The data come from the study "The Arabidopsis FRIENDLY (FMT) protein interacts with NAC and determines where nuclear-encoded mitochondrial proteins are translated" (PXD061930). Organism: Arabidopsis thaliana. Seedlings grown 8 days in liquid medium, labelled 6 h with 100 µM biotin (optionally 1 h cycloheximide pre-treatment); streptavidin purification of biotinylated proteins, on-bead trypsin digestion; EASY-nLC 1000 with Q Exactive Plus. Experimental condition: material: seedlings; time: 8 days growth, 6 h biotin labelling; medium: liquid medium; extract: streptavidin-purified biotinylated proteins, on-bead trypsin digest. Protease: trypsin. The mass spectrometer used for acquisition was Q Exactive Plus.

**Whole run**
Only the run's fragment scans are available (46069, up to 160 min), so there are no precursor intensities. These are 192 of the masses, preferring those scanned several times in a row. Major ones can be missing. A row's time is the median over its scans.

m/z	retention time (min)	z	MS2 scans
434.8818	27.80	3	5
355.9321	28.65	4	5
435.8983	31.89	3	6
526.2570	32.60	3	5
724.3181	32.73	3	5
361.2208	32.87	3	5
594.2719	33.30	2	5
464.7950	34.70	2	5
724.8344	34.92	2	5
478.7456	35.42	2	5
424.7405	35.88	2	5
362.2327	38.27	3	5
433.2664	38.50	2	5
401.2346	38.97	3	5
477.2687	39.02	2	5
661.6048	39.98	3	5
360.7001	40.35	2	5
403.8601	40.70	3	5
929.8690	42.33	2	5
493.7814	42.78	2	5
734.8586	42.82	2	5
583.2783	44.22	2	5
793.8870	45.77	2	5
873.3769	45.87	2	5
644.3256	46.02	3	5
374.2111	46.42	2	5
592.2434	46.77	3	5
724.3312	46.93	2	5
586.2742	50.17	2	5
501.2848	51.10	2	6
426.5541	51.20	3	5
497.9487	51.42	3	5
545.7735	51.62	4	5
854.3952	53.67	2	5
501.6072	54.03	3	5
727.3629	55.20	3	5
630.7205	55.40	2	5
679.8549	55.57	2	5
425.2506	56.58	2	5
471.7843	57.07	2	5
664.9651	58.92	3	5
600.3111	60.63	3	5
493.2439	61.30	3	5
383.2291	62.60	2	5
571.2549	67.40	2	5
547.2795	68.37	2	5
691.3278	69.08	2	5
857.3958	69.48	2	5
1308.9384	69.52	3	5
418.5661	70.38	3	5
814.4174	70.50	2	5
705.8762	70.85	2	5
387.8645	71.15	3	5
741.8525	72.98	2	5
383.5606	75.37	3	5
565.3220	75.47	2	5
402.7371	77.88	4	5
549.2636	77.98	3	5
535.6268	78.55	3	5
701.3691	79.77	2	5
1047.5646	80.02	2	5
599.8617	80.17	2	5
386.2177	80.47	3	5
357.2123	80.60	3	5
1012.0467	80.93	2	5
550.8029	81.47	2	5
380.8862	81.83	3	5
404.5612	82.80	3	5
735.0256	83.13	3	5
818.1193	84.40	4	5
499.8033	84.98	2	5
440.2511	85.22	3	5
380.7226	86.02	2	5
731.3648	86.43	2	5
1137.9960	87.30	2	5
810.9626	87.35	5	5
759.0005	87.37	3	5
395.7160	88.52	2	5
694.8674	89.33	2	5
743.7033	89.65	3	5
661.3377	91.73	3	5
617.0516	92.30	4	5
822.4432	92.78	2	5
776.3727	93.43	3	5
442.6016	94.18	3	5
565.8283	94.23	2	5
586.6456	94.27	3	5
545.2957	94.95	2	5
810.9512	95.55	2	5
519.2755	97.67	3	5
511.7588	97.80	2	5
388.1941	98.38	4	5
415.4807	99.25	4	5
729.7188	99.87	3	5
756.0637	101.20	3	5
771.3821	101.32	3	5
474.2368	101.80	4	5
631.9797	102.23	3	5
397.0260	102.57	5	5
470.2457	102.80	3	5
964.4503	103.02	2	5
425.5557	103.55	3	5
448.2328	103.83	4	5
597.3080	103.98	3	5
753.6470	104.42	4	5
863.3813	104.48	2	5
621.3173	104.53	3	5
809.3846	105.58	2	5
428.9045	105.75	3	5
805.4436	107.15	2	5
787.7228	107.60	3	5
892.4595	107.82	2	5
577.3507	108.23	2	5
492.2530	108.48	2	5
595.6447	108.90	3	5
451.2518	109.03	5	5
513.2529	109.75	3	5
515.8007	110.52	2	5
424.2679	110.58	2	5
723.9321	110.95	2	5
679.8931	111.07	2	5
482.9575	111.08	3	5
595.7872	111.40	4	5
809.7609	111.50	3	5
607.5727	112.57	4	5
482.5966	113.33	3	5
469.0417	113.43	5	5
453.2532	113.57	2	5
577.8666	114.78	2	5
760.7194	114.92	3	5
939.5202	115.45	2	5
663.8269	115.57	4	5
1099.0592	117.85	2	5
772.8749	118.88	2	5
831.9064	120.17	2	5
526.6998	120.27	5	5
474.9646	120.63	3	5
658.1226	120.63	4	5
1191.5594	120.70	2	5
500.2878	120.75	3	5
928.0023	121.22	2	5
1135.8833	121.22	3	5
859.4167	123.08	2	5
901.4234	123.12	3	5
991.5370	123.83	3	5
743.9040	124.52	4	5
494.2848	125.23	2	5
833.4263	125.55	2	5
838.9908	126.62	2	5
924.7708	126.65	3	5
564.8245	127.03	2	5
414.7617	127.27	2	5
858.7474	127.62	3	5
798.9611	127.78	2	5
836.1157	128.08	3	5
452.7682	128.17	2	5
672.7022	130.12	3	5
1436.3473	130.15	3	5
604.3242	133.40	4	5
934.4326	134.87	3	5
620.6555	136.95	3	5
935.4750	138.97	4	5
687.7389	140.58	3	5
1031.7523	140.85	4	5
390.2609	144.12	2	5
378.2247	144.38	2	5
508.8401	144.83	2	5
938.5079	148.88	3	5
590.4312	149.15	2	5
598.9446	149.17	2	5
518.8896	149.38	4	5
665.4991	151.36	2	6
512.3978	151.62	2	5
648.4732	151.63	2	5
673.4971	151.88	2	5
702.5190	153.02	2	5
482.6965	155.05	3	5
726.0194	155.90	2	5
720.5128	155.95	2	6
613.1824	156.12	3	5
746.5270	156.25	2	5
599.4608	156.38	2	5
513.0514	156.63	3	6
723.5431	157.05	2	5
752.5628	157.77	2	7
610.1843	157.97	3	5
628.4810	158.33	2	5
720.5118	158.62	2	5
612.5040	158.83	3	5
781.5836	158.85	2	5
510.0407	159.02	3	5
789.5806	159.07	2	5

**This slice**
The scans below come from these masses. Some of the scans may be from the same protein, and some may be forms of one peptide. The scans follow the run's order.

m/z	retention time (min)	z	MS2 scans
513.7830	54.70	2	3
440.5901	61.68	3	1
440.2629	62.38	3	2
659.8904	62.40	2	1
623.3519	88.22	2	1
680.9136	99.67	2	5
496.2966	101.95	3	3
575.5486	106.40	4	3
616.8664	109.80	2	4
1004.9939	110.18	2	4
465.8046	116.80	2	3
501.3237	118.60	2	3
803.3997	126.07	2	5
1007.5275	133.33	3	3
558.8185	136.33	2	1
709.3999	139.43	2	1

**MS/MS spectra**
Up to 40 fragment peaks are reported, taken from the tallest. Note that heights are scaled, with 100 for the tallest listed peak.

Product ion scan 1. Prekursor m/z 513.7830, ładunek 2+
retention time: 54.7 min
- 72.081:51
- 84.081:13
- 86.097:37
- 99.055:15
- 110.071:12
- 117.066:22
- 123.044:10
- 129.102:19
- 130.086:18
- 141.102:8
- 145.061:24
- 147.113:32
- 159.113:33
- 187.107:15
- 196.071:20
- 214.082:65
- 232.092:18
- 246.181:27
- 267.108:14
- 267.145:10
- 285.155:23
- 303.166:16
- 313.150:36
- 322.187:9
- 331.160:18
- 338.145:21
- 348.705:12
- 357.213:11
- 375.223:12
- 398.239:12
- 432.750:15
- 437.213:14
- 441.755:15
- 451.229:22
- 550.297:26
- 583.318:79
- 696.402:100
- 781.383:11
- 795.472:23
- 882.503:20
Match: GSSVIAHEVK (near certain, 99%)
Source protein: Acetyl-CoA carboxylase 1 (ACC1, Q38970) (or a close relative)
Fragment matches: {"696.402": "y6", "583.318": "y5", "214.082": "b3-H2O", "72.081": "imm(V)", "86.097": "imm(L/I)", "313.150": "b4-H2O", "159.113": "internal SV-CO", "147.113": "y1", "246.181": "y2", "145.061": "b2", "795.472": "y7", "451.229": "internal IAHE", "117.066": "a2", "338.145": "internal AHE", "882.503": "y8", "129.102": "y1-H2O", "130.086": "y1-NH3", "232.092": "b3", "331.160": "b4", "303.166": "a4", "187.107": "internal SV", "432.750": "y8-H2O^2", "441.755": "y8^2", "267.108": "internal HE", "437.213": "internal AHEV", "84.081": "imm(K-NH3)", "375.223": "y3", "348.705": "y6^2", "398.239": "y7^2", "110.071": "imm(H)", "781.383": "b8", "357.213": "y3-H2O", "322.187": "internal IAH"}

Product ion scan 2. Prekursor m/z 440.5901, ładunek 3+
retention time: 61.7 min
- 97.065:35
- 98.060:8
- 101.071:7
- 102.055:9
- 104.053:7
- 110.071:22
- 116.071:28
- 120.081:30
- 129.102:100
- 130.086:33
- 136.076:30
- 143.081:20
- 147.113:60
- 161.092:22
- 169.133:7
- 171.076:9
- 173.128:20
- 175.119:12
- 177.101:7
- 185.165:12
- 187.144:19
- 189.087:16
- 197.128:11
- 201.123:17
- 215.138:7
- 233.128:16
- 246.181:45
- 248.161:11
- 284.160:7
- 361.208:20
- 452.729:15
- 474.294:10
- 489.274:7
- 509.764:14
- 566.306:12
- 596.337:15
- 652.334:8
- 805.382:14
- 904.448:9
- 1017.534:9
Match: KPYKDTLIN[+0.9840]VK (near certain, 99%)
Source protein: Acetyl-CoA carboxylase 1 (ACC1, Q38970)
Fragment matches: {"129.102": "y1-H2O", "147.113": "y1", "246.181": "y2", "130.086": "y1-NH3", "136.076": "imm(Y)", "361.208": "y3", "596.337": "y10^2", "474.294": "y4"}

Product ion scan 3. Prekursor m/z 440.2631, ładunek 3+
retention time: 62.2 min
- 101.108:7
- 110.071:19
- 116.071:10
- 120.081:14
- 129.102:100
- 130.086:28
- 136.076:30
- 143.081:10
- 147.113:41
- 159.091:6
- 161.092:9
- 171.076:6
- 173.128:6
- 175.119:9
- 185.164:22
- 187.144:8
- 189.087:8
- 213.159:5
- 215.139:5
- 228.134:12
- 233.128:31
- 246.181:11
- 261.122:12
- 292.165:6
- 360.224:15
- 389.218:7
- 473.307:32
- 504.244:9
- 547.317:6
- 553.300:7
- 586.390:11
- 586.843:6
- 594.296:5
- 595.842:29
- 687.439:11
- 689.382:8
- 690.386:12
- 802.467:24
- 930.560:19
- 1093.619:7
Compared with scan 2, the neutral mass is about 0.98 Da lighter. The peaks in common include scan 2's y1 and y2. Shifted by that mass, divided by the ion's charge: scan 2's y3 to 360.224, y4 to 473.307, y10^2 to 595.842.
Match: KPYKDTLINVK (near certain, 99%)
Source protein: Acetyl-CoA carboxylase 1 (ACC1, Q38970)
Fragment matches: {"129.102": "y1-H2O", "147.113": "y1", "473.307": "y4", "233.128": "internal PY-CO", "136.076": "imm(Y)", "595.842": "y10^2", "130.086": "y1-NH3", "802.467": "y7", "930.560": "y8", "360.224": "y3", "261.122": "internal PY", "228.134": "internal IN", "246.181": "y2", "687.439": "y6", "586.390": "y5", "504.244": "internal PYKD", "187.144": "internal TL-CO", "389.218": "b3", "101.108": "a1", "1093.619": "y9", "547.317": "y9^2", "292.165": "internal YK", "586.843": "b10^2", "215.139": "internal TL"}

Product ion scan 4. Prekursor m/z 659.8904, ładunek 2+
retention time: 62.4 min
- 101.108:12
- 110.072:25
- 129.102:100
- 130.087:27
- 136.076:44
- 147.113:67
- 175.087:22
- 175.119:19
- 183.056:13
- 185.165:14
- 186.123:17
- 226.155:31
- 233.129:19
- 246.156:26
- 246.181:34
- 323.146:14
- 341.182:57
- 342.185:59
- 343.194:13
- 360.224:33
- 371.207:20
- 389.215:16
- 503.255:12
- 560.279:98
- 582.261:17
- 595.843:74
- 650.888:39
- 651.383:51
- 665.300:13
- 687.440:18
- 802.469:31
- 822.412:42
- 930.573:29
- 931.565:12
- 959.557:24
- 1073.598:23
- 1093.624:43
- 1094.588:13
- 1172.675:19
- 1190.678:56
Same neutral mass as scan 3, at another charge and at about the same time. Shared peaks include that scan's b3, y1, y2, y3, y6, y7, y9 and y10^2.
Match: KPYKDTLINVK (near certain, 99%)
Source protein: Acetyl-CoA carboxylase 1 (ACC1, Q38970)
Fragment matches: {"129.102": "y1-H2O", "595.843": "y10^2", "147.113": "y1", "1190.678": "y10", "651.383": "p-NH3^2", "136.076": "imm(Y)", "1093.624": "y9", "650.888": "p-H2O^2", "246.181": "y2", "360.224": "y3", "226.155": "b2", "802.469": "y7", "130.087": "y1-NH3", "959.557": "b8", "1073.598": "b9", "371.207": "b3-H2O", "1172.675": "b10", "687.440": "y6", "389.215": "b3", "343.194": "y3-NH3", "101.108": "a1", "931.565": "a8"}

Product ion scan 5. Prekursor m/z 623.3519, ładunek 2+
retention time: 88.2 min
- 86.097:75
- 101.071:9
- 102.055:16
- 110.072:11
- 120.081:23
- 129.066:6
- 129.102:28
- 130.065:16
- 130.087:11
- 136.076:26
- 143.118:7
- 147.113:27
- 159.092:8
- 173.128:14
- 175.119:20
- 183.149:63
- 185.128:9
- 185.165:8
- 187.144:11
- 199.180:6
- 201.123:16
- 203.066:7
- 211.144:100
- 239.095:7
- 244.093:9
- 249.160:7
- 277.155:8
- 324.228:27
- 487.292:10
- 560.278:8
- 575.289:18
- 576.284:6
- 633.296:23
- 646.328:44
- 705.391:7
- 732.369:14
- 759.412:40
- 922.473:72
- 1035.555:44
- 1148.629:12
Match: PLIYLAANSGAR (near certain, 99%)
Source protein: Acetyl-CoA carboxylase 1 (ACC1, Q38970) (or a close relative)
Fragment matches: {"211.144": "b2", "86.097": "imm(L/I)", "922.473": "y9", "183.149": "a2", "1035.555": "y10", "646.328": "y7", "759.412": "y8", "324.228": "b3", "136.076": "imm(Y)", "175.119": "y1", "575.289": "y6", "487.292": "b4", "185.128": "internal LA", "101.071": "internal GA-CO", "277.155": "internal IY", "249.160": "internal IY-CO", "129.066": "internal GA"}

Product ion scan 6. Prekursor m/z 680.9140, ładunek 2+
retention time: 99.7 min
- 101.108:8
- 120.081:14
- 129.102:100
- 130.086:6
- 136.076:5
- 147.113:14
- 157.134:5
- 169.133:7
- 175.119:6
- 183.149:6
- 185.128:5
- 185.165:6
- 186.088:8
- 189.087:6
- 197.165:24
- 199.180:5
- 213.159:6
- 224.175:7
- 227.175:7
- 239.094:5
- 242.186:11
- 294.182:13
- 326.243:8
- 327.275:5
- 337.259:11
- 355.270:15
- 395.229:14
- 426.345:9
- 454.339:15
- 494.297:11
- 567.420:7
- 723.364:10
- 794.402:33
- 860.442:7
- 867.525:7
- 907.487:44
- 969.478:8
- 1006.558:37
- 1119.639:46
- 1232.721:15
Match: KLLVIANDVTFK (near certain, 99%)
Source protein: Acetyl-CoA carboxylase 1 (ACC1, Q38970)
Fragment matches: {"129.102": "y1-H2O", "1119.639": "y10", "907.487": "y8", "1006.558": "y9", "794.402": "y7", "355.270": "b3", "1232.721": "y11", "454.339": "b4", "120.081": "imm(F)", "395.229": "y3", "147.113": "y1", "294.182": "y2", "242.186": "b2", "337.259": "b3-H2O", "494.297": "y4", "723.364": "y6", "426.345": "a4", "186.088": "internal AN", "101.108": "a1", "326.243": "internal LLV", "224.175": "b2-H2O", "227.175": "internal LL", "567.420": "b5", "867.525": "b8", "213.159": "internal LV", "185.165": "internal LV-CO", "130.086": "y1-NH3", "199.180": "internal LL-CO", "185.128": "internal IA", "327.275": "a3", "157.134": "internal IA-CO"}

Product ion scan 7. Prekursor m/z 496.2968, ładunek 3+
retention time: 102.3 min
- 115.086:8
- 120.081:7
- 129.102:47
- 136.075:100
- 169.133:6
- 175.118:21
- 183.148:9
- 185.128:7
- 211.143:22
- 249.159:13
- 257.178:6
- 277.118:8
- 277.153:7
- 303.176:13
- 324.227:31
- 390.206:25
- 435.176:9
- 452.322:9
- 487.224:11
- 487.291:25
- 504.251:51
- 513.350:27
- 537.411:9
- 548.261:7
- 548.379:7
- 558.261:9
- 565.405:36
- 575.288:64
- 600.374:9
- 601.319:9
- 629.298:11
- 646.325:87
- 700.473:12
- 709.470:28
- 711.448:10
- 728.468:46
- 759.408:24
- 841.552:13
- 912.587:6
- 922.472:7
Against scan 5, this peptide measures about 241.18 Da heavier. The peaks in common include scan 5's y1, y6, y7, y8 and y9. Moved by the same mass: that scan's b2 to 452.322 (b4 here), b3 to 565.405 (b5 here), b4 to 728.468 (b6 here).
Match: KLPLIYLAANSGAR (near certain, 99%)
Source protein: Acetyl-CoA carboxylase 1 (ACC1, Q38970) (or a close relative)
Fragment matches: {"136.075": "imm(Y)", "646.325": "y7", "575.288": "y6", "504.251": "y5", "728.468": "b6", "565.405": "b5", "324.227": "internal LPL", "390.206": "y4", "487.291": "internal PLIY", "759.408": "y8", "211.143": "internal LP", "175.118": "y1", "249.159": "internal IY-CO", "303.176": "y3", "841.552": "b7", "700.473": "a6", "629.298": "y7-NH3", "487.224": "y5-NH3", "711.448": "b6-NH3", "600.374": "internal PLIYL", "452.322": "b4", "558.261": "y6-NH3", "537.411": "a5", "183.148": "internal LP-CO", "548.379": "b5-NH3", "185.128": "internal LA", "922.472": "y9", "277.153": "internal IY", "912.587": "b8"}

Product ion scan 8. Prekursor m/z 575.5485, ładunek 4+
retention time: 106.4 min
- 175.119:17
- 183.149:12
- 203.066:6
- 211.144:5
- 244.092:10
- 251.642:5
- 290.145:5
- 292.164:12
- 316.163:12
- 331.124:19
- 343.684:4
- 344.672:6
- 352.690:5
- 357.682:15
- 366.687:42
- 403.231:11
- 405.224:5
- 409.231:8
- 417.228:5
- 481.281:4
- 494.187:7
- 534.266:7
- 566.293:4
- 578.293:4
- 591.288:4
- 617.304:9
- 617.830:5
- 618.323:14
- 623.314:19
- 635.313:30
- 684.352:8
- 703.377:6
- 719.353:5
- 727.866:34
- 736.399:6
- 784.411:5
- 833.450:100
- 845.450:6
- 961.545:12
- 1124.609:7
Match: GPLHETPISDQYKPLGYLDR (near certain, 99%)
Source protein: Acetyl-CoA carboxylase 1 (ACC1, Q38970)
Fragment matches: {"833.450": "y7", "366.687": "b7^2", "727.866": "y12^2", "635.313": "b6", "331.124": "internal SDQ", "623.314": "y5", "175.119": "y1", "357.682": "b7-H2O^2", "618.323": "y10-NH3^2", "183.149": "internal PL-CO", "292.164": "internal YK", "961.545": "y8", "403.231": "y3", "244.092": "internal DQ", "617.304": "b6-H2O", "684.352": "y11^2", "494.187": "internal SDQY", "1124.609": "y9", "534.266": "b5", "736.399": "y6", "845.450": "b8", "203.066": "internal SD", "617.830": "y10-H2O^2", "405.224": "b4", "290.145": "y2", "417.228": "y7^2", "211.144": "internal PL", "719.353": "y12-NH3^2", "784.411": "y13^2", "566.293": "y4", "578.293": "internal PLHET", "481.281": "y8^2"}

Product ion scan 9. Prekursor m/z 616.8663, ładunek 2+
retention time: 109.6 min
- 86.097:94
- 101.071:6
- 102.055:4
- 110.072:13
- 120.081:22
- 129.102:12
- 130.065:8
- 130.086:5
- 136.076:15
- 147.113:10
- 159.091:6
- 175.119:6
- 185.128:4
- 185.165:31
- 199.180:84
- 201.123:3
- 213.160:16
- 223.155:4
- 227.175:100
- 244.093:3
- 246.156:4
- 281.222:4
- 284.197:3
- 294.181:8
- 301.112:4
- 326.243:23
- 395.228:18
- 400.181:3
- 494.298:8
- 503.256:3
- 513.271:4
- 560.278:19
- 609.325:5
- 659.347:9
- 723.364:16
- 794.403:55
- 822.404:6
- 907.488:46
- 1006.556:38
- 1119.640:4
Against scan 6, the neutral mass is about 128.10 Da lighter. Shared peaks include that scan's y2, y3, y4, y6, y7, y8, y9 and y10. Moved by the same mass: that scan's b3 to 227.175 (b2 here), b4 to 326.243 (b3 here).
Match: LLVIANDVTFK (near certain, 99%)
Source protein: Acetyl-CoA carboxylase 1 (ACC1, Q38970)
Fragment matches: {"227.175": "b2", "86.097": "imm(L/I)", "199.180": "a2", "794.403": "y7", "907.488": "y8", "1006.556": "y9", "185.165": "internal LV-CO", "326.243": "b3", "120.081": "imm(F)", "395.228": "y3", "723.364": "y6", "213.160": "internal LV", "129.102": "y1-H2O", "147.113": "y1", "494.298": "y4", "294.181": "y2", "609.325": "y5", "130.086": "y1-NH3", "1119.640": "y10", "301.112": "internal AND", "185.128": "internal IA", "201.123": "internal VT", "400.181": "internal ANDV", "284.197": "internal VIA"}

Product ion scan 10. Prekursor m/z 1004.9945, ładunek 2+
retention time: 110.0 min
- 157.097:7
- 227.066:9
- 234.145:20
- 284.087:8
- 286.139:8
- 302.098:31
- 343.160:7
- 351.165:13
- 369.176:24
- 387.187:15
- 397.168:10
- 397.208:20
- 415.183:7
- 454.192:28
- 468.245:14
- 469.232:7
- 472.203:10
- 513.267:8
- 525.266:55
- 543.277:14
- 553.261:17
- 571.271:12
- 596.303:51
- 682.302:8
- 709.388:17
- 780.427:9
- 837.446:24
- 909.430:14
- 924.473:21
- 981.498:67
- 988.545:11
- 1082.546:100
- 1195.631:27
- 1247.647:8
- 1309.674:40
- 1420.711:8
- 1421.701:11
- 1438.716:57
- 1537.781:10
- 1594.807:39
Match: EDGIGVENLTGSGAIAGAYSK (near certain, 99%)
Source protein: Acetyl-CoA carboxylase 1 (ACC1, Q38970)
Fragment matches: {"1082.546": "y12", "981.498": "y11", "1438.716": "y15", "525.266": "y5", "596.303": "y6", "1309.674": "y14", "1594.807": "y17", "302.098": "b3", "454.192": "b5-H2O", "1195.631": "y13", "837.446": "y9", "924.473": "y10", "234.145": "y2", "397.208": "y3", "553.261": "b6-H2O", "709.388": "y7", "387.187": "a4", "468.245": "y4", "543.277": "a6", "909.430": "b9-H2O", "571.271": "b6", "1421.701": "y15-NH3", "397.168": "b4-H2O", "1537.781": "y16", "472.203": "b5", "227.066": "b2-H2O", "780.427": "y8", "1420.711": "y15-H2O", "682.302": "b7-H2O", "286.139": "internal DGI", "284.087": "b3-H2O", "157.097": "internal GV", "415.183": "b4", "343.160": "internal VEN"}

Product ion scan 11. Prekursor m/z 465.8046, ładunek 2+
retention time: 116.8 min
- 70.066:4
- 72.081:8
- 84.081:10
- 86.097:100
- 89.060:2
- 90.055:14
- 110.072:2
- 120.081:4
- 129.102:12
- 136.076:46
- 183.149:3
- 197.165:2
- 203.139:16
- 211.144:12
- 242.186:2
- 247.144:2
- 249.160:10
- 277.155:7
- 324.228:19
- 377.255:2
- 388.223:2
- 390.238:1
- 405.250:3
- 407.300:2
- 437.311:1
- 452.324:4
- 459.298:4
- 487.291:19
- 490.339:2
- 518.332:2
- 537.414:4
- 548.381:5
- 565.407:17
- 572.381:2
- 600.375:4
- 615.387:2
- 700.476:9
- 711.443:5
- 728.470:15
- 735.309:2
Compared with scan 7, this peptide measures about 556.27 Da lighter. The peaks in common include scan 7's b4, b5 and b6. Moved by the same mass: scan 7's y7 to 90.055 (y1 here), y8 to 203.139 (y2 here).
Match: KLPLIYLA (near certain, 98%)
Source protein: Acetyl-CoA carboxylase 1 (ACC1, Q38970) (or a close relative)
Fragment matches: {"86.097": "imm(L/I)", "136.076": "imm(Y)", "324.228": "internal LPL", "487.291": "internal PLIY", "565.407": "b5", "203.139": "y2", "728.470": "b6", "90.055": "y1", "211.144": "internal LP", "84.081": "imm(K-NH3)", "249.160": "internal IY-CO", "700.476": "a6", "277.155": "internal IY", "711.443": "b6-NH3", "548.381": "b5-NH3", "70.066": "imm(P)", "537.414": "a5", "452.324": "b4", "600.375": "internal PLIYL", "183.149": "internal LP-CO", "242.186": "b2", "437.311": "internal LPLI", "390.238": "internal LIY"}

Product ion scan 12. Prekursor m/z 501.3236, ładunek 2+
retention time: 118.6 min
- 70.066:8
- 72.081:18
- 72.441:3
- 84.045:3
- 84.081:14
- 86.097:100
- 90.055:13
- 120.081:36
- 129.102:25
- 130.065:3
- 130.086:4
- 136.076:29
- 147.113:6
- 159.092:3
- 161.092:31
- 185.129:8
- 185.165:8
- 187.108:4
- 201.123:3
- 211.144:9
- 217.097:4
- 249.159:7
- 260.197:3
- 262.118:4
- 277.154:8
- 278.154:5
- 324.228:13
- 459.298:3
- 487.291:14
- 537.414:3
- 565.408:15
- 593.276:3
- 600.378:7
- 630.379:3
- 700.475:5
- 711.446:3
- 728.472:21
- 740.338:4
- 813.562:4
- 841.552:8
Compared with scan 11, this peptide measures about 71.04 Da heavier. Shared peaks include scan 11's b5, b6 and y1.
Match: KLPLIYLAA (near certain, 98%)
Source protein: Acetyl-CoA carboxylase 1 (ACC1, Q38970) (or a close relative)
Fragment matches: {"86.097": "imm(L/I)", "161.092": "y2", "136.076": "imm(Y)", "728.472": "b6", "565.408": "b5", "487.291": "internal PLIY", "84.081": "imm(K-NH3)", "324.228": "internal LPL", "90.055": "y1", "211.144": "internal LP", "841.552": "b7", "70.066": "imm(P)", "185.129": "internal LA", "277.154": "internal IY", "249.159": "internal IY-CO", "600.378": "internal PLIYL", "700.475": "a6", "813.562": "a7", "711.446": "b6-NH3", "537.414": "a5"}

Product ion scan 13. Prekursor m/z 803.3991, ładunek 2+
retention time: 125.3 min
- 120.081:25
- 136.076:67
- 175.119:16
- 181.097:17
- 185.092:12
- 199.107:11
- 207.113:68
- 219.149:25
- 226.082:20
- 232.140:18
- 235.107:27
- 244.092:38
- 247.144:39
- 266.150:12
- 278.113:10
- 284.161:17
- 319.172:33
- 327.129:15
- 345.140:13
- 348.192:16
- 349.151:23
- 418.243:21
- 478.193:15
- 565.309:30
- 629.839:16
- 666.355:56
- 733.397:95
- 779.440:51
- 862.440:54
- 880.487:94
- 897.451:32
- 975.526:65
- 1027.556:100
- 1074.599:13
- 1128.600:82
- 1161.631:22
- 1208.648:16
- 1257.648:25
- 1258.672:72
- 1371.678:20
Match: AYNETFTLTFVSGR (near certain, 99%)
Source protein: Acetyl-CoA carboxylase 1 (ACC1, Q38970) (or a close relative)
Fragment matches: {"1027.556": "y9", "880.487": "y8", "1128.600": "y10", "207.113": "a2", "136.076": "imm(Y)", "666.355": "y6", "779.440": "y7", "244.092": "internal NE", "319.172": "y3", "565.309": "y5", "235.107": "b2", "1257.648": "y11", "120.081": "imm(F)", "349.151": "b3", "418.243": "y4", "1371.678": "y12", "226.082": "internal NE-H2O", "232.140": "y2", "175.119": "y1", "327.129": "internal NET-H2O", "478.193": "b4", "345.140": "internal NET", "278.113": "internal YN"}
Another precursor seems to contribute: VFTPSVIEPSFGIGR [z=2] - b2 247.144, b3 348.192, y7 733.397, y8 862.440, y9 975.526, y10 1074.599, y11 1161.631, y12 1258.672

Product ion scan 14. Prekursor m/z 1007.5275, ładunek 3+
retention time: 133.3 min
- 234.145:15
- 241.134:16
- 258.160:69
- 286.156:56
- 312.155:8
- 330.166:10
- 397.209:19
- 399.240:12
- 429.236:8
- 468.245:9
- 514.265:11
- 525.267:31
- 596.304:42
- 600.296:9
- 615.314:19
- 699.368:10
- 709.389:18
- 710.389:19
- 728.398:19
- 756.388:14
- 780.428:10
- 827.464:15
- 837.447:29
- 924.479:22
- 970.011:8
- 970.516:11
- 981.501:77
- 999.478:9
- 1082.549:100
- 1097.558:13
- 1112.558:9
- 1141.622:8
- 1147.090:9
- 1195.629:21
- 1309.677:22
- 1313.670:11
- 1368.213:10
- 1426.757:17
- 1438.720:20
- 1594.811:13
Compared with scan 10, the neutral mass is about 1011.59 Da heavier. The peaks in common include scan 10's y9, y10, y11, y12, y13, y14, y15 and y17. Shifted by that mass: that scan's b3 to 1313.670 (b12 here), b4 to 1426.757 (b13 here).
Match: WVIDTIVGKEDGIGVENLTGSGAIAGAYSK (near certain, 99%)
Source protein: Acetyl-CoA carboxylase 1 (ACC1, Q38970)
Fragment matches: {"1082.549": "y12", "981.501": "y11", "258.160": "a2", "286.156": "b2", "596.304": "y6", "525.267": "y5", "837.447": "y9", "1309.677": "y14", "924.479": "y10", "1195.629": "y13", "1438.720": "y15", "397.209": "y3", "728.398": "b6", "710.389": "b6-H2O", "615.314": "b5", "709.389": "y7", "1426.757": "b13", "234.145": "y2", "827.464": "b7", "1097.558": "y23^2", "1594.811": "y17", "399.240": "b3", "1313.670": "b12", "514.265": "b4", "970.516": "b18^2 13C", "330.166": "internal IDT", "780.428": "y8", "1368.213": "y28^2", "1147.090": "y24^2", "468.245": "y4", "1112.558": "b22-NH3^2", "429.236": "internal VIDT", "312.155": "internal IDT-H2O", "1141.622": "b10", "970.011": "b18^2"}

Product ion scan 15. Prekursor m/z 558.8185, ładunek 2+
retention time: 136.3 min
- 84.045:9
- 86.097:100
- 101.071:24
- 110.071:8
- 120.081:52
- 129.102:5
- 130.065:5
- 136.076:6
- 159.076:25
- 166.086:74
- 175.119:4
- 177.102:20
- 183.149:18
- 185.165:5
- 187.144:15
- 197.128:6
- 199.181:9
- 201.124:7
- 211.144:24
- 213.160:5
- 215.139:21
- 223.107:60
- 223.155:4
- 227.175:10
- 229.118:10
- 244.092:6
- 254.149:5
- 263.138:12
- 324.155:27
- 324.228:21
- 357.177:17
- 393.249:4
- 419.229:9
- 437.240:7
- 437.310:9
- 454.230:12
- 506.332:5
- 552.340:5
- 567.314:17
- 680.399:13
Match: LDQPIILTGF (near certain, 99%)
Source protein: Acetyl-CoA carboxylase 1 (ACC1, Q38970) (or a close relative)
Fragment matches: {"86.097": "imm(L/I)", "166.086": "y1", "223.107": "y2", "120.081": "imm(F)", "324.155": "y3", "159.076": "internal TG", "211.144": "internal PI", "101.071": "imm(Q)", "324.228": "internal PII", "215.139": "internal LT", "183.149": "internal PI-CO", "567.314": "b5", "357.177": "b3", "187.144": "internal LT-CO", "680.399": "b6", "454.230": "b4", "229.118": "b2", "227.175": "internal II", "419.229": "y4-H2O", "437.310": "internal PIIL", "84.045": "imm(Q-NH3)", "199.181": "internal II-CO", "201.124": "a2", "437.240": "y4", "244.092": "internal DQ", "197.128": "internal LT-H2O"}

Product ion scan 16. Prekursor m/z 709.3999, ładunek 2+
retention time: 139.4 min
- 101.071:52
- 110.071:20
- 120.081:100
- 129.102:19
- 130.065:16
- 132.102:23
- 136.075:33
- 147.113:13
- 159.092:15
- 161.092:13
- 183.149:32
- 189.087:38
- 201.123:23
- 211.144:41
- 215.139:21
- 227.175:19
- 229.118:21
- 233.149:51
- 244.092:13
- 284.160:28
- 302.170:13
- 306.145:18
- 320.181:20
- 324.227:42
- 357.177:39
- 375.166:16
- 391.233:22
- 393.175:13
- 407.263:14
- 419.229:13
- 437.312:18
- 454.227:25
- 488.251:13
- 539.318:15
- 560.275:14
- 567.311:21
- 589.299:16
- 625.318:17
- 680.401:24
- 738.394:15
Against scan 15, this peptide measures about 301.16 Da heavier. The peaks in common include that scan's b2, b3, b4, b5 and b6. Shifted by that mass: scan 15's y3 to 625.318 (y6 here), y4 to 738.394 (y7 here).
Match: LDQPIILTGFSTL (near certain, 99%)
Source protein: Acetyl-CoA carboxylase 1 (ACC1, Q38970) (or a close relative)
Fragment matches: {"120.081": "imm(F)", "101.071": "imm(Q)", "233.149": "y2", "324.227": "internal PII", "211.144": "internal PI", "357.177": "b3", "189.087": "internal ST", "183.149": "internal PI-CO", "454.227": "b4", "680.401": "b6", "132.102": "y1", "201.123": "a2", "229.118": "b2", "215.139": "y2-H2O", "567.311": "b5", "320.181": "y3", "227.175": "internal II", "437.312": "internal PIIL", "306.145": "internal TGF", "625.318": "y6", "738.394": "y7", "539.318": "a5", "302.170": "y3-H2O", "244.092": "internal DQ", "161.092": "internal ST-CO", "419.229": "internal LTGF", "393.175": "internal TGFS"}

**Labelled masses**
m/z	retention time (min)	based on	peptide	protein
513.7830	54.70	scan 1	GSSVIAHEVK	ACC1 (or a close relative)
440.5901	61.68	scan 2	KPYKDTLIN[+0.9840]VK	ACC1
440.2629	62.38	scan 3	KPYKDTLINVK	ACC1
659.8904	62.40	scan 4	KPYKDTLINVK	ACC1
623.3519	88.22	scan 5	PLIYLAANSGAR	ACC1 (or a close relative)
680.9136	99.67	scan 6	KLLVIANDVTFK	ACC1
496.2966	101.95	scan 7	KLPLIYLAANSGAR	ACC1 (or a close relative)
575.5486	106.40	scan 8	GPLHETPISDQYKPLGYLDR	ACC1
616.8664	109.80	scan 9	LLVIANDVTFK	ACC1
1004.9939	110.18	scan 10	EDGIGVENLTGSGAIAGAYSK	ACC1
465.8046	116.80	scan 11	KLPLIYLA	ACC1 (or a close relative)
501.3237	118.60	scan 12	KLPLIYLAA	ACC1 (or a close relative)
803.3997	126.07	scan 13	AYNETFTLTFVSGR	ACC1 (or a close relative)
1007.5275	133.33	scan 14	WVIDTIVGKEDGIGVENLTGSGAIAGAYSK	ACC1
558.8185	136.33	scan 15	LDQPIILTGF	ACC1 (or a close relative)
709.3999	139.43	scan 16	LDQPIILTGFSTL	ACC1 (or a close relative)

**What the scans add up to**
- Scans 1, 2, 3, 4, 5, 6, 7, 8, 9, 10, 11, 12, 13, 14, 15 and 16: 14 peptides of Acetyl-CoA carboxylase 1 (ACC1, Q38970). These scans cover residues 1482-1501, 1538-1548, 1594-1605, 1628-1641, 1680-1689, 1697-1740 and 1759-1771 of its 2254 residues. 8 of the peptides could also come from a close relative.